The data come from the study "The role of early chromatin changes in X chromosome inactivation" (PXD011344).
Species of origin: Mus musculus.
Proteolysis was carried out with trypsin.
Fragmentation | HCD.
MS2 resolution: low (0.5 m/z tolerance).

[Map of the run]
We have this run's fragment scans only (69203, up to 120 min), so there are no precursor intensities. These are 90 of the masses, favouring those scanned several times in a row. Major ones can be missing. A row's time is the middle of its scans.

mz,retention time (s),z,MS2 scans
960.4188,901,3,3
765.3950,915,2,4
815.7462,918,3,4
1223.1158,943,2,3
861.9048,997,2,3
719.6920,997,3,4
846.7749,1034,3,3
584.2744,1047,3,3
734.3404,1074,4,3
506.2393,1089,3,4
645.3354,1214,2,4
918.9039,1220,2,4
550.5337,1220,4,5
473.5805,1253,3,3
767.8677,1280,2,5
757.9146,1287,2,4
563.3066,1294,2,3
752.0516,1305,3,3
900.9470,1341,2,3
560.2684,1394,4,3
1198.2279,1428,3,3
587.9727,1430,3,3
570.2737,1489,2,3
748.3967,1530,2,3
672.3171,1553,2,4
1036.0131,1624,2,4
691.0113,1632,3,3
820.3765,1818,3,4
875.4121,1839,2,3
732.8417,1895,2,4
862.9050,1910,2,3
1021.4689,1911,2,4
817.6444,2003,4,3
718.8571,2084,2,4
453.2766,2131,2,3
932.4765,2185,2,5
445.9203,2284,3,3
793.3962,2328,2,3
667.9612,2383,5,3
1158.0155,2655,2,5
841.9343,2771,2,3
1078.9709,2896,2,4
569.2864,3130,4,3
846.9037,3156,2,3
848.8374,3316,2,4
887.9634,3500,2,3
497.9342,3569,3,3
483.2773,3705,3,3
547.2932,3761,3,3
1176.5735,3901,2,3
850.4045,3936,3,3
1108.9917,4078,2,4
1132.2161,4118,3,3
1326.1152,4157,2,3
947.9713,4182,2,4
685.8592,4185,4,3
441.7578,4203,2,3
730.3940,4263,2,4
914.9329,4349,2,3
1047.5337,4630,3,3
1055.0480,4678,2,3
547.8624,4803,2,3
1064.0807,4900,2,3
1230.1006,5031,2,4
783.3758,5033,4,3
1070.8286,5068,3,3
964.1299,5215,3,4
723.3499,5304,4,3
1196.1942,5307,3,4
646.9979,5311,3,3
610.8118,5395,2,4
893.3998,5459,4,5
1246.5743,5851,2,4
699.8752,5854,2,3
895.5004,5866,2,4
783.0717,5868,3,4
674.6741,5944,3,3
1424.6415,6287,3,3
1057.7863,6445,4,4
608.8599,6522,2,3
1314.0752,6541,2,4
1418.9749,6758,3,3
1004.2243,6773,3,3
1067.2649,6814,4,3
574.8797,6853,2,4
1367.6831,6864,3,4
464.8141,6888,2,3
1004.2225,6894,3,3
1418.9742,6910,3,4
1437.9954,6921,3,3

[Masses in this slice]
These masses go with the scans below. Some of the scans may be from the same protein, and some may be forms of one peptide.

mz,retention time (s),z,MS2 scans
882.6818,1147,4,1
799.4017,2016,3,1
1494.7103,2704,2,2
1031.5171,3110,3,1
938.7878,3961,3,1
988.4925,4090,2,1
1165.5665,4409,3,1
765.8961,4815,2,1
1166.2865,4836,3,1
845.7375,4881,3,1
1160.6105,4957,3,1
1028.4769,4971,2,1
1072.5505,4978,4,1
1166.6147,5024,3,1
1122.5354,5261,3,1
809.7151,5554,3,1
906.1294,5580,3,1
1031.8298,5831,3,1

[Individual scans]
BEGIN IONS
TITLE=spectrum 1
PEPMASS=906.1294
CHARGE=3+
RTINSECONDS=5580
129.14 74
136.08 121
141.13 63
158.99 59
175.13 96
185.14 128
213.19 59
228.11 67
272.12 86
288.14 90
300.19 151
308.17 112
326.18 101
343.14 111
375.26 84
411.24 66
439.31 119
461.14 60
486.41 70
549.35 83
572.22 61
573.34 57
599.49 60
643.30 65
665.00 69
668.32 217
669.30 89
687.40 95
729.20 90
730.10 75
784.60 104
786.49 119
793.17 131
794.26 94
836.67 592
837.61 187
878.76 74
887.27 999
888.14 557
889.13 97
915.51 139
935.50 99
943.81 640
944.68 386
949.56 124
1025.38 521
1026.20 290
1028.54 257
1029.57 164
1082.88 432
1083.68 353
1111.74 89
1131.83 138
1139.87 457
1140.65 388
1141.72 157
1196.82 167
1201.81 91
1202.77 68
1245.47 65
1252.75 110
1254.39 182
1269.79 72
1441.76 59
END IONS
Match: (pyro)-QTILNDYITSQQMQVNLRPDVTR, 0.99
Protein: Nuclear receptor corepressor 1 (Ncor1, Q60974)
Labelled peaks:
136.08 Y immonium
175.13 y1
185.14 a2
213.19 b2
308.17 b3-H2O
326.18 b3
375.26 y3
411.24 a4
439.31 b4
599.49 y10++
665.00 y11++
668.32 b6
669.30 b6 M+1
729.20 y12++
793.17 y13++
836.67 y14++
887.27 y15++
943.81 y16++
1025.38 y17++
1028.54 b9-NH3
1029.57 b9-NH3 M+1
1082.88 y18++
1139.87 y19++
1252.75 y21++

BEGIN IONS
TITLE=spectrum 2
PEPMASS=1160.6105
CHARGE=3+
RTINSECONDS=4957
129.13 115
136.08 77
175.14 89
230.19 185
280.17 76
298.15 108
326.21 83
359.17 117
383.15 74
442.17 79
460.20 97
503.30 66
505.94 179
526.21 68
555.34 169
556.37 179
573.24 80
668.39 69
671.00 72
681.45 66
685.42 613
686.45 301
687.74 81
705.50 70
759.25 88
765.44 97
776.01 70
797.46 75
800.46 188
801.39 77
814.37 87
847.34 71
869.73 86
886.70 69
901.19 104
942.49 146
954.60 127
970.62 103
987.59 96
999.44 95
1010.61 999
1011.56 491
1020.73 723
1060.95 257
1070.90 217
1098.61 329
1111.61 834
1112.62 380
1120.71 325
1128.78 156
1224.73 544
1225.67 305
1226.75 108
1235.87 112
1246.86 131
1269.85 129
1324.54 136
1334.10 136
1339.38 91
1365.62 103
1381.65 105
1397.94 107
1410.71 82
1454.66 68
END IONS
Match: TQETILQQRPSVFQGTN(-nh3)GTSVITPLDPTAQLR, 0.50 / TQETILQQRPSVFQ(-nh3)GTNGTSVITPLDPTAQLR, 0.15
The peaks do not settle the modification site.
Protein: Nuclear receptor corepressor 1 (Ncor1, Q60974), if the peptide is right
Labelled peaks (first sequence):
175.14 y1
230.19 b2
359.17 b3
442.17 b4-H2O
460.20 b4
505.94 y9++
555.34 b5-H2O
556.37 y10++ or b5-NH3
573.24 b5
685.42 y6
797.46 b7-NH3
800.46 y7
801.39 y7 M+1
814.37 b7
942.49 b8
1010.61 y9
1011.56 y9 M+1
1098.61 b9
1111.61 y10
1112.62 y10 M+1
1128.78 b21++
1224.73 y11
1225.67 y11 M+1
1235.87 b23++
1269.85 y24++
1334.10 y25++
1381.65 b12
1397.94 y26++
1410.71 y13
1454.66 y27++

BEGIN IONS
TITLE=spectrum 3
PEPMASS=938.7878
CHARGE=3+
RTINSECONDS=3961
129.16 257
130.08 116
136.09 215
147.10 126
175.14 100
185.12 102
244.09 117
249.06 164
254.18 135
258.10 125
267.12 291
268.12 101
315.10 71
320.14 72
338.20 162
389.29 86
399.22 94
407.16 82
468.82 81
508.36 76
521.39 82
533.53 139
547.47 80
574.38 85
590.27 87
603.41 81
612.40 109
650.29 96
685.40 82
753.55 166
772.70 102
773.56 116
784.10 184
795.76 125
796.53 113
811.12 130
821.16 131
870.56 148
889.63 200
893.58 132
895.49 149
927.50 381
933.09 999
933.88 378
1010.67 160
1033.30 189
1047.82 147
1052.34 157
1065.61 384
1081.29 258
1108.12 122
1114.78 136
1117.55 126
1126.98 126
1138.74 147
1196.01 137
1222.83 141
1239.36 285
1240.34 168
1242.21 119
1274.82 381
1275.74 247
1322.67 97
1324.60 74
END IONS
Match: EHASNEQQLDAVNEAIKAYEGQIEK, 0.99
Protein: Structural maintenance of chromosomes protein 2 (Smc2, Q8CG48)
Labelled peaks:
129.16 y1-H2O
136.09 Y immonium
147.10 y1
249.06 b2-H2O
258.10 y2-H2O
267.12 b2
320.14 b3-H2O
338.20 b3
389.29 y3
407.16 b4-H2O
533.53 y9++
574.38 y5
612.40 b11++
650.29 b6-H2O
685.40 y6-H2O
889.63 y16++
933.09 prec-H2O+++
1065.61 y9
1138.74 y20++
1196.01 y21++
1239.36 y22++
1274.82 y23++
1322.67 b12

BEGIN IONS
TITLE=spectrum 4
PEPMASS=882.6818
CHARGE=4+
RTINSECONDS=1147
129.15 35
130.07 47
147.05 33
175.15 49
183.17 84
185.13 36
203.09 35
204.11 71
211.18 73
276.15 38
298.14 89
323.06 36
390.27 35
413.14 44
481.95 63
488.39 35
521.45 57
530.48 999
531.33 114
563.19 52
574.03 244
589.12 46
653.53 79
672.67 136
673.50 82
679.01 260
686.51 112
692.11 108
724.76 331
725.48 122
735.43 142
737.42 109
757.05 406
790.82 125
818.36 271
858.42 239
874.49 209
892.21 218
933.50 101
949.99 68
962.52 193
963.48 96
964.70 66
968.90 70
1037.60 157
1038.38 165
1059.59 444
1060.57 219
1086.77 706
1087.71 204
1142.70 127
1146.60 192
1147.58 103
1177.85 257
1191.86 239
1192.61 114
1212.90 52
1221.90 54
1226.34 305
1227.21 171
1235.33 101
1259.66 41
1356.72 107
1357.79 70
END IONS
Match: GSRPGKS(ph)PERSHIPSEPYEPISPPQGPAVHEK, 0.55 / GSRPGKSPERS(ph)HIPSEPYEPISPPQGPAVHEK, 0.15 / GS(ph)RPGKSPERSHIPSEPYEPISPPQGPAVHEK, 0.15
The peaks do not settle the modification site.
Protein: Nuclear receptor corepressor 1 (Ncor1, Q60974)
Labelled peaks (first sequence):
129.15 y1-H2O
130.07 y1-NH3
147.05 y1
276.15 y2
413.14 y3
481.95 y9++
530.48 y10++
574.03 y11++
679.01 b12++ or y13++
686.51 b13-H3PO4++
737.42 y7
757.05 b20+++
858.42 prec-H3PO4++++
892.21 b16++
962.52 y9
963.48 y9 M+1
1037.60 b19-H3PO4++
1059.59 y10
1060.57 y10 M+1
1086.77 y20++ or b19++
1142.70 b21-H3PO4++
1146.60 y11
1147.58 y11 M+1
1191.86 b21++
1226.34 b22-H2O++
1235.33 b22++
1259.66 y12
1356.72 y13 or b12

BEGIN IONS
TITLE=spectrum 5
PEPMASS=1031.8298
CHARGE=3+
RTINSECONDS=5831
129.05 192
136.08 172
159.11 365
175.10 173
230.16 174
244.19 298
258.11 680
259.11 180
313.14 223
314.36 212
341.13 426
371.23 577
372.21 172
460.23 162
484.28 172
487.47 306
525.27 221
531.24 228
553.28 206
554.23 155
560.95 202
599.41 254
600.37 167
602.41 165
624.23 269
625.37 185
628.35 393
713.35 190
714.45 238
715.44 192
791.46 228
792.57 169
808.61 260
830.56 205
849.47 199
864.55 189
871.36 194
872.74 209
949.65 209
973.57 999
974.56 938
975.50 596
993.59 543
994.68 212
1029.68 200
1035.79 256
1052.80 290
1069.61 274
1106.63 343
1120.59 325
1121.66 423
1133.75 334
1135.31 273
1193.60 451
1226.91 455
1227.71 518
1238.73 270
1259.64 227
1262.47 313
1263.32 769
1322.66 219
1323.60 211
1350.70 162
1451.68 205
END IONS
Match: QTPGWAWEDRPSSTGSTQFPYN(deam)PLTIR, 0.50 / QTPGWAWEDRPSSTGSTQ(deam)FPYNPLTIR, 0.35
The peaks do not settle the modification site.
Protein: Nuclear receptor corepressor 1 (Ncor1, Q60974)
Labelled peaks (first sequence):
136.08 Y immonium
159.11 W immonium
175.10 y1
230.16 b2
484.28 y4-H2O
553.28 b5-NH3
599.41 y5
624.23 b6-NH3
714.45 y6
791.46 b14-H2O++
872.74 b16++
1069.61 y19++
1121.66 y9
1226.91 y21++
1262.47 y22++
1350.70 y11

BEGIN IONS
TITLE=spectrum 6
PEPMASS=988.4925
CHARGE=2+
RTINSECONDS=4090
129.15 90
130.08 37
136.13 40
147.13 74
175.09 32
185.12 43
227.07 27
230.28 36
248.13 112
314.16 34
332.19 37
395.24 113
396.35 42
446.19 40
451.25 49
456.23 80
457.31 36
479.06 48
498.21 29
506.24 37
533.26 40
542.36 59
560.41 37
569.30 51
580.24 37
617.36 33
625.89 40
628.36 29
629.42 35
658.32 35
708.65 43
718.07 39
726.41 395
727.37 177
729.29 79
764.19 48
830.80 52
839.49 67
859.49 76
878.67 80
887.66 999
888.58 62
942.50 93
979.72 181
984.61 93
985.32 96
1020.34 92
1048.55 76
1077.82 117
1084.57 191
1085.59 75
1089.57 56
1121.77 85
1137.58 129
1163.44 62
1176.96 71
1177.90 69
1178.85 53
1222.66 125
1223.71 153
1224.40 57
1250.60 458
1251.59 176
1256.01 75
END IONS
Match: SDSRSPGSISYLPSFFTK, 0.99
Protein: Nuclear receptor corepressor 1 (Ncor1, Q60974)
Labelled peaks:
129.15 y1-H2O
136.13 Y immonium
147.13 y1
175.09 a2
185.12 b2-H2O
248.13 y2
395.24 y3
396.35 y3 M+1
446.19 b4
533.26 b5
542.36 y4
629.42 y5
726.41 y6
727.37 y6 M+1
839.49 y7
859.49 a9
878.67 y16-H2O++
887.66 y16++
979.72 prec-H2O++
984.61 y8-H2O
1089.57 y9
1137.58 b11
1222.66 a12
1250.60 b12
1251.59 b12 M+1

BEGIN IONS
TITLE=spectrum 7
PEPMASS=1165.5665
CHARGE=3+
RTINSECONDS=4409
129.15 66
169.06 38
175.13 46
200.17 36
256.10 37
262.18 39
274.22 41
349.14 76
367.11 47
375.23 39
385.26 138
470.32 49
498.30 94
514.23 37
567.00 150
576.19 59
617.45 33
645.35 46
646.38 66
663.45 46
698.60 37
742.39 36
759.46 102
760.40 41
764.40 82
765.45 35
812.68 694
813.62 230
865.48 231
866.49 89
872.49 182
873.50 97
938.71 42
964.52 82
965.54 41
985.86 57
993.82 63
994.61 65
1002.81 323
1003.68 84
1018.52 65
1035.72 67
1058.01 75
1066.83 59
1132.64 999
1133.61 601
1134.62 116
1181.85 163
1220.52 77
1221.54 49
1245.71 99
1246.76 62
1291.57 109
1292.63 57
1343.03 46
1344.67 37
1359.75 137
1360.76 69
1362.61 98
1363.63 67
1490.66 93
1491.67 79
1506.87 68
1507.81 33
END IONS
Match: KLNSSGGGDSDMAAAQPGTEIFNLPAVTTSGAVSSR picked at isotope +1, 0.85
Protein: Nuclear receptor corepressor 1 (Ncor1, Q60974)
Labelled peaks:
175.13 y1
262.18 y2
349.14 y3
567.00 y12++
576.19 y6
645.35 y7-H2O
663.45 y7
764.40 y8
765.45 y8 M+1
865.48 y9
866.49 y9 M+1
964.52 y10
965.54 y10 M+1
994.61 b21++
1002.81 y20++
1066.83 y21++
1132.64 y12
1133.61 y12 M+1
1181.85 b24++
1220.52 b13
1221.54 b13 M+1
1245.71 y13
1246.76 y13 M+1
1291.57 b14
1292.63 b14 M+1
1344.67 b15-H2O
1359.75 y14
1360.76 y14 M+1
1362.61 b15
1363.63 b15 M+1
1490.66 b16
1491.67 b16 M+1
1506.87 y15
1507.81 y15 M+1

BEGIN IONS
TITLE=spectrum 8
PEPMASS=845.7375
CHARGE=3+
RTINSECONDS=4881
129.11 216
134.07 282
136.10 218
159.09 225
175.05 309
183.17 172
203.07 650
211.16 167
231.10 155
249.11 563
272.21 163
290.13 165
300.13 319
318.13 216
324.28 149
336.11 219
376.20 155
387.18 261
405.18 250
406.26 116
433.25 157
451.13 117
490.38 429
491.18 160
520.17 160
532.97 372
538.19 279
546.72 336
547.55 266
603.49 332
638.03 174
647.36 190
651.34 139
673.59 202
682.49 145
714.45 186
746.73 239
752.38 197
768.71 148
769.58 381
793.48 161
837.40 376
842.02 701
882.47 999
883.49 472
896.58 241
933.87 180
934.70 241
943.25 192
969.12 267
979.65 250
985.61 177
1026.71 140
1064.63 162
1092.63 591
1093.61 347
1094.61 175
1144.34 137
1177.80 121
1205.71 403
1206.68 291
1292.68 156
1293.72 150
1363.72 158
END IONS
Match: IWEREPAPLLSAQYETLSDSDD, 0.99
Protein: Nuclear receptor corepressor 1 (Ncor1, Q60974)
Labelled peaks:
134.07 y1
136.10 Y immonium
159.09 W immonium
231.10 y2-H2O
249.11 y2
272.21 a2
300.13 b2
318.13 y3-H2O
336.11 y3
451.13 y4
490.38 b8++
520.17 y5-H2O
538.19 y5
546.72 b9++
603.49 b10++
638.03 b11-H2O++
651.34 y6
673.59 b12-H2O++
682.49 b12++
714.45 b5
746.73 b13++
752.38 y7
793.48 b6-H2O
882.47 b7
883.49 b7 M+1
943.25 b16++
979.65 b8
1064.63 a9
1092.63 b9
1093.61 b9 M+1
1144.34 b20++
1205.71 b10
1206.68 b10 M+1
1292.68 b11
1293.72 b11 M+1
1363.72 b12

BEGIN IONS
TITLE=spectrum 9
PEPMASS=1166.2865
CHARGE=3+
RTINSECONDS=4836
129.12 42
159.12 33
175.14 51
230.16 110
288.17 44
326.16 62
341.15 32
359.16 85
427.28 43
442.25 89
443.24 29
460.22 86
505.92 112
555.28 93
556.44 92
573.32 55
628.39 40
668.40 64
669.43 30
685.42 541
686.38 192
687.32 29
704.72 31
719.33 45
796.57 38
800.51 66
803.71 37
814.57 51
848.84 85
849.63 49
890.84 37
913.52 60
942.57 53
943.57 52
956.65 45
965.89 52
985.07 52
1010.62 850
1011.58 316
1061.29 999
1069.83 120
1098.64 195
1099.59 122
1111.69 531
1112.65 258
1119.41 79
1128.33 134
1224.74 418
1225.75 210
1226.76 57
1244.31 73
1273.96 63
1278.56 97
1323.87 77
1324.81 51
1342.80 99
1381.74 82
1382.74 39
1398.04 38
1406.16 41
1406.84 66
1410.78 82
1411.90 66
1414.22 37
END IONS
Match: TQETILQQRPSVFQGTNGTSVITPLDPTAQLR, 0.99
Protein: Nuclear receptor corepressor 1 (Ncor1, Q60974)
Labelled peaks:
175.14 y1
230.16 b2
288.17 y2
341.15 b3-H2O
359.16 b3
442.25 b4-H2O
460.22 b4
505.92 y9++
555.28 b5-H2O
573.32 b5
685.42 y6
800.51 y7
814.57 b7
913.52 y8
942.57 b8
1010.62 y9
1011.58 y9 M+1
1098.64 b9
1099.59 b9 M+1
1111.69 y10
1112.65 y10 M+1
1128.33 b21-H2O++
1224.74 y11
1225.75 y11 M+1
1244.31 b23++
1278.56 y24++
1323.87 y12
1324.81 y12 M+1
1381.74 b12
1382.74 b12 M+1
1406.16 y26++
1410.78 y13
1411.90 y13 M+1

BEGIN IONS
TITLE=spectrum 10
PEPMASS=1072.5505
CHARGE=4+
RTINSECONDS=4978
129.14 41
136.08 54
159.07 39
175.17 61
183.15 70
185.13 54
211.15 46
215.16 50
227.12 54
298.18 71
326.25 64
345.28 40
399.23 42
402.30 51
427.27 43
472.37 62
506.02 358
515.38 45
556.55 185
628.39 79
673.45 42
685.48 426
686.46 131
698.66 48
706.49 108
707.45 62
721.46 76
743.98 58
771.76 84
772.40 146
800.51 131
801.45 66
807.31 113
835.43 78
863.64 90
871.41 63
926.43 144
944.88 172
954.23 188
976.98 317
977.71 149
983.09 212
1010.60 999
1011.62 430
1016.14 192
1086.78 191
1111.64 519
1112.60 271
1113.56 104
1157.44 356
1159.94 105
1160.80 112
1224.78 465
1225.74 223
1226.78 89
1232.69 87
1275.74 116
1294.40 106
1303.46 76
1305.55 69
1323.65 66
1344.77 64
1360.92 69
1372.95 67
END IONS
Match: SPS(ph)PSVRTQETILQQRPSVFQGTNGTSVITPLDPTAQLR, 0.45 / SPSPS(ph)VRTQETILQQRPSVFQGTNGTSVITPLDPTAQLR, 0.15 / S(ph)PSPSVRTQETILQQRPSVFQGTNGTSVITPLDPTAQLR, 0.10 / SPSPSVRT(ph)QETILQQRPSVFQGTNGTSVITPLDPTAQLR, 0.05
The peaks do not settle the modification site.
Protein: Nuclear receptor corepressor 1 (Ncor1, Q60974), if the peptide is right
Labelled peaks (first sequence):
175.17 y1
185.13 b2
399.23 y3-NH3
506.02 y9++
556.55 y10++
685.48 y6
686.46 y6 M+1
800.51 y7
801.45 y7 M+1
926.43 b25+++
944.88 b17-H3PO4++ or b16++
1010.60 y9
1011.62 y9 M+1
1086.78 b19++
1111.64 y10
1112.60 y10 M+1
1224.78 y11
1225.74 y11 M+1
1232.69 b11-H2O
1294.40 b23-H2O++
1303.46 b23++

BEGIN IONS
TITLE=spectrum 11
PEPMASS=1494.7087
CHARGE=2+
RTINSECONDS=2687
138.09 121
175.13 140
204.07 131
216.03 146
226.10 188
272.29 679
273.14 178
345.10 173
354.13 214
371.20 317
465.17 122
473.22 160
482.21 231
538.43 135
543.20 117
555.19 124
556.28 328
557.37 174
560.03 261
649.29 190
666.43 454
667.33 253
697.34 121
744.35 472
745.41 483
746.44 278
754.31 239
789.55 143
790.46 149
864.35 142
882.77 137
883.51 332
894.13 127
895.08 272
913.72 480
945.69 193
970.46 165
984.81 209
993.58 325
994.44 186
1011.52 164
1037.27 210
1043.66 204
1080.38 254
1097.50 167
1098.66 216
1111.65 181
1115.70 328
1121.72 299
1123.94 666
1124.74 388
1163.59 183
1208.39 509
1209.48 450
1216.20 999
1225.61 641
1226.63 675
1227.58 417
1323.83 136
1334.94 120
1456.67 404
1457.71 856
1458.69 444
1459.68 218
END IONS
Match: SQQESPSPQQQPPLPPSSQSEGMGQVPR, 0.90
Protein: Nuclear receptor corepressor 1 (Ncor1, Q60974)
Labelled peaks:
175.13 y1
216.03 b2
272.29 y2
354.13 y3-NH3
371.20 y3
473.22 b4
482.21 y4-NH3
543.20 b5-NH3
556.28 y5
744.35 y7
1080.38 b10-NH3
1097.50 b10
1225.61 b11
1456.67 y14

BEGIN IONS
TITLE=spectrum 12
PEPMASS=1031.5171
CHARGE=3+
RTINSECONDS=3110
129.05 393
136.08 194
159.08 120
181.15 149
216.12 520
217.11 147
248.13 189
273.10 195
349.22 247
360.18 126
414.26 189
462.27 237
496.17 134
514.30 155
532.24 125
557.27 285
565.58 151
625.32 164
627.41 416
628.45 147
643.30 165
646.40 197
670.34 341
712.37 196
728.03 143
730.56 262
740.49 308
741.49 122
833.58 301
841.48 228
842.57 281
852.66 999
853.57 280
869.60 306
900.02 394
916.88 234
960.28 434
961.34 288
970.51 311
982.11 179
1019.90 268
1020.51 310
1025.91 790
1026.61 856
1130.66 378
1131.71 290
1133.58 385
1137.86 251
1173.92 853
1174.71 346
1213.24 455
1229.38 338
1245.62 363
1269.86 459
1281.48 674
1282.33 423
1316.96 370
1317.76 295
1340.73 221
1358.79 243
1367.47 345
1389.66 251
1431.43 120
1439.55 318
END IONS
Match: SQGSTASQGSQNKQPFTIDNFEIGRPLGK, 0.99
Protein: Aurora kinase B (Aurkb, O70126)
Labelled peaks:
129.05 y1-H2O
159.08 y3++
216.12 b2
273.10 b3
360.18 b4
414.26 y4
514.30 b6-H2O
532.24 b6
627.41 y6
628.45 y6 M+1
730.56 y13++
740.49 y7
741.49 y7 M+1
852.66 y15++
869.60 y8
916.88 y16++
982.11 b19++
1025.91 prec-H2O+++
1130.66 y10
1131.71 y10 M+1
1133.58 b12
1173.92 y21++
1245.62 y11
1281.48 y23++
1316.96 y24++
1358.79 y12
1367.47 y25++
1389.66 b14
1439.55 y27++

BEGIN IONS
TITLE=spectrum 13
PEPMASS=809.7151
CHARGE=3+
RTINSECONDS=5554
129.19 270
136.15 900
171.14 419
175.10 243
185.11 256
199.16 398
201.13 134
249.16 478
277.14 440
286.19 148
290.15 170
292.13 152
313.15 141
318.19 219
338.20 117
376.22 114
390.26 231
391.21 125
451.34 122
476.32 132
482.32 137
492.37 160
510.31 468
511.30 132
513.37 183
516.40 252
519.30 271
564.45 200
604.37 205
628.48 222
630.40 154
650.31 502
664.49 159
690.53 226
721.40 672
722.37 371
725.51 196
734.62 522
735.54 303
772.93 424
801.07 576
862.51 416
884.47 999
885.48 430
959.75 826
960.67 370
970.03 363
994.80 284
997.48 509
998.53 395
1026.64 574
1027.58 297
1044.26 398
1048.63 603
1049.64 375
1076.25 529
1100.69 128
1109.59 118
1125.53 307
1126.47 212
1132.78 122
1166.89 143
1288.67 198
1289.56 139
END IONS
Match: (pyro)-QLSPTPGYPSQYQLYAMENTR, 0.99
Protein: Nuclear receptor corepressor 1 (Ncor1, Q60974)
Labelled peaks:
136.15 Y immonium
175.10 y1
390.26 y3
482.32 a5
492.37 b5-H2O
510.31 b5
511.30 b5 M+1
519.30 y4
650.31 y5
664.49 b7
721.40 y6
722.37 y6 M+1
801.07 y13++
884.47 y7
885.48 y7 M+1
959.75 y16++
997.48 y8
998.53 y8 M+1
1125.53 y9
1126.47 y9 M+1
1288.67 y10
1289.56 y10 M+1

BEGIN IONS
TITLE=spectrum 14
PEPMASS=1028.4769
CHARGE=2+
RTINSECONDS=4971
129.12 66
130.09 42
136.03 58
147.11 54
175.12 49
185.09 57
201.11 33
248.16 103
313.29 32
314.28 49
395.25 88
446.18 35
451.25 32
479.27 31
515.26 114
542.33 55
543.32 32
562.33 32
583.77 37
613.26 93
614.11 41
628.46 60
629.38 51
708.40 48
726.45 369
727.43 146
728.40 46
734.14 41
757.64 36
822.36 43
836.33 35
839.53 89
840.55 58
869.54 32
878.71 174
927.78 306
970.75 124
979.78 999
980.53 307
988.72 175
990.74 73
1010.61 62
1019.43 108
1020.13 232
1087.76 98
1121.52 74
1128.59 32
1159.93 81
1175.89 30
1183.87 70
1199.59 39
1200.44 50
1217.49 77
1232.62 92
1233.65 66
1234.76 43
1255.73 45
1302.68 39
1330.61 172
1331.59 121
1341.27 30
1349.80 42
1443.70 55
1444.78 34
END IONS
Compared with scan 6, the neutral mass is about 79.97 Da heavier. The peaks in common include scan 6's b4, y1, y2, y3, y4, y5, y6 and y7. Moved by the same mass, divided by the ion's charge: scan 6's b5 to 613.26, b11 to 1217.49, b12 to 1330.61, y16++ to 927.78.
Match: SDSRS(ph)PGSISYLPSFFTK, 0.95
Protein: Nuclear receptor corepressor 1 (Ncor1, Q60974)
Labelled peaks:
129.12 y1-H2O
136.03 Y immonium
147.11 y1
175.12 a2
185.09 b2-H2O
248.16 y2
395.25 y3
446.18 b4
515.26 b5-H3PO4
542.33 y4
613.26 b5
614.11 b5 M+1
629.38 y5
708.40 y6-H2O
726.45 y6
727.43 y6 M+1
836.33 b8-H2O
839.53 y7
840.55 y7 M+1
869.54 b9-H3PO4
878.71 y16-H3PO4++
927.78 y16++
979.78 prec-H3PO4++
1019.43 prec-H2O++
1199.59 b11-H2O
1200.44 b11-NH3
1217.49 b11
1232.62 b12-H3PO4
1233.65 b12-H3PO4 M+1
1302.68 a12
1330.61 b12
1331.59 b12 M+1
1443.70 y13
1444.78 y13 M+1

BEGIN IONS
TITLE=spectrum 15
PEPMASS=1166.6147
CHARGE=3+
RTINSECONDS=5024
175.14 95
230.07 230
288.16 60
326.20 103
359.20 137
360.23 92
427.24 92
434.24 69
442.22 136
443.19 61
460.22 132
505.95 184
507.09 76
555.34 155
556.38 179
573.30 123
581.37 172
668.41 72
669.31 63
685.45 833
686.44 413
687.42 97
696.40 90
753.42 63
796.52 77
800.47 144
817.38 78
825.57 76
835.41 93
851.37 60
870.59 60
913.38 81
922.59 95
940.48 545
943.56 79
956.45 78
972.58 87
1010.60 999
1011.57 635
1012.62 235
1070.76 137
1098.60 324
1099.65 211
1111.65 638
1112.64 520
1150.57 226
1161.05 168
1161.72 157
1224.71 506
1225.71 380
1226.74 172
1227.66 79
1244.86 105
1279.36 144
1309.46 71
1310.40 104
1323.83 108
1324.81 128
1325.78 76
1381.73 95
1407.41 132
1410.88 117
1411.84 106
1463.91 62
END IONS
Compared with scan 9, this peptide measures about 0.98 Da heavier. Shared peaks include that scan's y6, y7, y9, y9++, y10, y11, y12 and y13.
Match: TQETILQQRPSVFQGTN(deam)GTSVITPLDPTAQLR, 0.60 / TQETILQQR(cit)PSVFQGTNGTSVITPLDPTAQLR, 0.10 / TQETILQQRPSVFQ(deam)GTNGTSVITPLDPTAQLR, 0.10 / TQETILQQRPSVFQGTNGTSVITPLDPTAQLR picked at isotope +1, 0.05
Protein: Nuclear receptor corepressor 1 (Ncor1, Q60974)
Labelled peaks (first sequence):
175.14 y1
230.07 b2
288.16 y2
359.20 b3
442.22 b4-H2O
460.22 b4
505.95 y9++
555.34 b5-H2O
556.38 y10++ or b5-NH3
573.30 b5
685.45 y6
796.52 b7-H2O
800.47 y7
956.45 b17-H2O++
1010.60 y9
1011.57 y9 M+1
1098.60 b9
1099.65 b9 M+1
1111.65 y10
1112.64 y10 M+1
1224.71 y11
1225.71 y11 M+1
1244.86 b23++
1323.83 y12
1381.73 b12
1407.41 b26++
1410.88 y13
1411.84 y13 M+1

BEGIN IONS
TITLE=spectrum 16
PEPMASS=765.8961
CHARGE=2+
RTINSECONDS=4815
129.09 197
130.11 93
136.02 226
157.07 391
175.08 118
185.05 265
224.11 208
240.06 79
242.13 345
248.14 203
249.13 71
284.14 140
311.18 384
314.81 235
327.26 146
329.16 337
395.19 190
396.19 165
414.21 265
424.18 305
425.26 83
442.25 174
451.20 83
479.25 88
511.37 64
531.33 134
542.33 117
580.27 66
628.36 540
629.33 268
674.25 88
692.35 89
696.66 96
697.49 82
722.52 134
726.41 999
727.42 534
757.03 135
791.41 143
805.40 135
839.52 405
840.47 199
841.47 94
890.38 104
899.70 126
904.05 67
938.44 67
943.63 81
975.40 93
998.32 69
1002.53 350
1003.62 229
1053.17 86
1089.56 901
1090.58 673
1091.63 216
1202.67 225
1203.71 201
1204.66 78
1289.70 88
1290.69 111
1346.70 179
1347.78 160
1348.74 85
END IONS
Against scan 6, this peptide measures about 445.19 Da lighter. Recurring here: that scan's y2, y3, y4, y5, y6, y7 and y9. Shifted by that mass: that scan's b11 to 692.35 (b7 here), b12 to 805.40 (b8 here).
Match: SPGSISYLPSFFTK, 0.99
Protein: Nuclear receptor corepressor 1 (Ncor1, Q60974)
Labelled peaks:
129.09 y1-H2O
136.02 Y immonium
157.07 a2
185.05 b2
224.11 b3-H2O
242.13 b3
248.14 y2
311.18 b4-H2O
329.16 b4
395.19 y3
414.21 a5
424.18 b5-H2O
425.26 b5-H2O M+1
442.25 b5
511.37 b6-H2O
542.33 y4
629.33 y5
674.25 b7-H2O or y12++
692.35 b7
722.52 y13++
726.41 y6
727.42 y6 M+1
757.03 prec-H2O++
805.40 b8
839.52 y7
840.47 y7 M+1
1002.53 y8
1003.62 y8 M+1
1089.56 y9
1090.58 y9 M+1
1202.67 y10
1203.71 y10 M+1
1289.70 y11
1346.70 y12
1347.78 y12 M+1

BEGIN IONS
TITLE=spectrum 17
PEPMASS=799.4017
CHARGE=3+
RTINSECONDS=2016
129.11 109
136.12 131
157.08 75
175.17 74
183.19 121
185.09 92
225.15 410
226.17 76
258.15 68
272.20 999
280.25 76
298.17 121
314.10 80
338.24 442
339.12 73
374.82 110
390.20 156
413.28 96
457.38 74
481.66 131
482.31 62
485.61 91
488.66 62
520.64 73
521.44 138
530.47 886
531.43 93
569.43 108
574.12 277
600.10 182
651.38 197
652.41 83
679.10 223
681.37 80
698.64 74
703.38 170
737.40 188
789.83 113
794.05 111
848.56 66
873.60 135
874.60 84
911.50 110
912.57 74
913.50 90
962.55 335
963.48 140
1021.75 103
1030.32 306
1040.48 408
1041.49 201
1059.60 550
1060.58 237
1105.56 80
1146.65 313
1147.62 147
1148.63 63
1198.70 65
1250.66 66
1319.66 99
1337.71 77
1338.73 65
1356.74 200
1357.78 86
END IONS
Match: SHIPSEPYEPISPPQGPAVHEK, 0.99
Protein: Nuclear receptor corepressor 1 (Ncor1, Q60974)
Labelled peaks:
129.11 y1-H2O
136.12 Y immonium
225.15 b2
258.15 y2-H2O
338.24 b3
374.82 b7++
413.28 y3
520.64 b9++
530.47 y10++
569.43 b10++
574.12 y11++
651.38 b6
652.41 b6 M+1
679.10 y13++
737.40 y7
848.56 y8-NH3
873.60 y16++
911.50 b8
912.57 b8 M+1
962.55 y9
963.48 y9 M+1
1030.32 y19++
1040.48 b9
1041.49 b9 M+1
1059.60 y10
1060.58 y10 M+1
1146.65 y11
1147.62 y11 M+1
1250.66 b11
1319.66 b12-H2O
1337.71 b12
1356.74 y13
1357.78 y13 M+1

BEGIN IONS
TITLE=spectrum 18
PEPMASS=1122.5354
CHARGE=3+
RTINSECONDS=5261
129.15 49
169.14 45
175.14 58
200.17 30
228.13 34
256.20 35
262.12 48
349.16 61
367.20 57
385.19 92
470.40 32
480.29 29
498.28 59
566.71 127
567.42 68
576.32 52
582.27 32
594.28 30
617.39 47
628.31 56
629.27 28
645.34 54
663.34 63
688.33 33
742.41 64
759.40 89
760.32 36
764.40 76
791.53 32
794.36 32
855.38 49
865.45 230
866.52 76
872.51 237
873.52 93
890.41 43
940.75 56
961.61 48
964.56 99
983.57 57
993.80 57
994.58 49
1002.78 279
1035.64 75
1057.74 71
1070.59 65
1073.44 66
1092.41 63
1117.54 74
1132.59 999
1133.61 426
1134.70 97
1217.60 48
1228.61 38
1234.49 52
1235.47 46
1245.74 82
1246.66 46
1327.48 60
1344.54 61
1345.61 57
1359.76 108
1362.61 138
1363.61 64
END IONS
Match: LNSSGGGDSDMAAAQPGTEIFNLPAVTTSGAVSSR, 0.99
Protein: Nuclear receptor corepressor 1 (Ncor1, Q60974)
Labelled peaks:
175.14 y1
200.17 a2
228.13 b2
262.12 y2
349.16 y3
385.19 b4-NH3
498.28 b6-H2O
566.71 y12++
576.32 y6
645.34 y7-H2O
663.34 y7
688.33 b8
764.40 y8
865.45 y9
866.52 y9 M+1
872.51 b10-H2O
873.52 b10-H2O M+1
890.41 b10
964.56 y10
1002.78 y20++
1035.64 y11
1092.41 b12
1117.54 b23++
1132.59 y12
1133.61 y12 M+1
1217.60 b14-NH3
1234.49 b14
1235.47 b14 M+1
1245.74 y13
1246.66 y13 M+1
1344.54 b15-H2O
1359.76 y14
1362.61 b15
1363.61 b15 M+1

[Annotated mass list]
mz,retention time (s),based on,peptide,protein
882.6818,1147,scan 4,GSRPGKS(ph)PERSHIPSEPYEPISPPQGPAVHEK (site uncertain),Ncor1
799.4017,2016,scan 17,SHIPSEPYEPISPPQGPAVHEK,Ncor1
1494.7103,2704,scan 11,SQQESPSPQQQPPLPPSSQSEGMGQVPR,Ncor1
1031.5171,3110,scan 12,SQGSTASQGSQNKQPFTIDNFEIGRPLGK,Aurkb
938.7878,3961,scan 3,EHASNEQQLDAVNEAIKAYEGQIEK,Smc2
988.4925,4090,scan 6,SDSRSPGSISYLPSFFTK,Ncor1
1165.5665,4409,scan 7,KLNSSGGGDSDMAAAQPGTEIFNLPAVTTSGAVSSR picked at isotope +1,Ncor1
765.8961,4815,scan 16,SPGSISYLPSFFTK,Ncor1
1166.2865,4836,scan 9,TQETILQQRPSVFQGTNGTSVITPLDPTAQLR,Ncor1
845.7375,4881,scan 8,IWEREPAPLLSAQYETLSDSDD,Ncor1
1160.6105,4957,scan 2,TQETILQQRPSVFQGTN(-nh3)GTSVITPLDPTAQLR (uncertain),"Ncor1, if the peptide is right"
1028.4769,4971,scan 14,SDSRS(ph)PGSISYLPSFFTK,Ncor1
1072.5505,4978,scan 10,SPS(ph)PSVRTQETILQQRPSVFQGTNGTSVITPLDPTAQLR (only a guess),"Ncor1, if the peptide is right"
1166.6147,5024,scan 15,TQETILQQRPSVFQGTN(deam)GTSVITPLDPTAQLR (modification uncertain),Ncor1
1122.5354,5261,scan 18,LNSSGGGDSDMAAAQPGTEIFNLPAVTTSGAVSSR,Ncor1
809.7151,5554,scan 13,(pyro)-QLSPTPGYPSQYQLYAMENTR,Ncor1
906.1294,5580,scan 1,(pyro)-QTILNDYITSQQMQVNLRPDVTR,Ncor1
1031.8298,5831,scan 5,QTPGWAWEDRPSSTGSTQFPYN(deam)PLTIR (site uncertain),Ncor1

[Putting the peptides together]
- Scans 1, 4, 5, 6, 7, 8, 9, 11, 13, 14, 15, 16, 17 and 18: 12 peptides of Nuclear receptor corepressor 1 (Ncor1, Q60974). These scans cover residues 1596-1639, 1779-1810, 2035-2062, 2144-2175, 2194-2211, 2229-2264, 2378-2404 and 2432-2453 of its 2453 residues. Scans 2 and 10 may belong here too.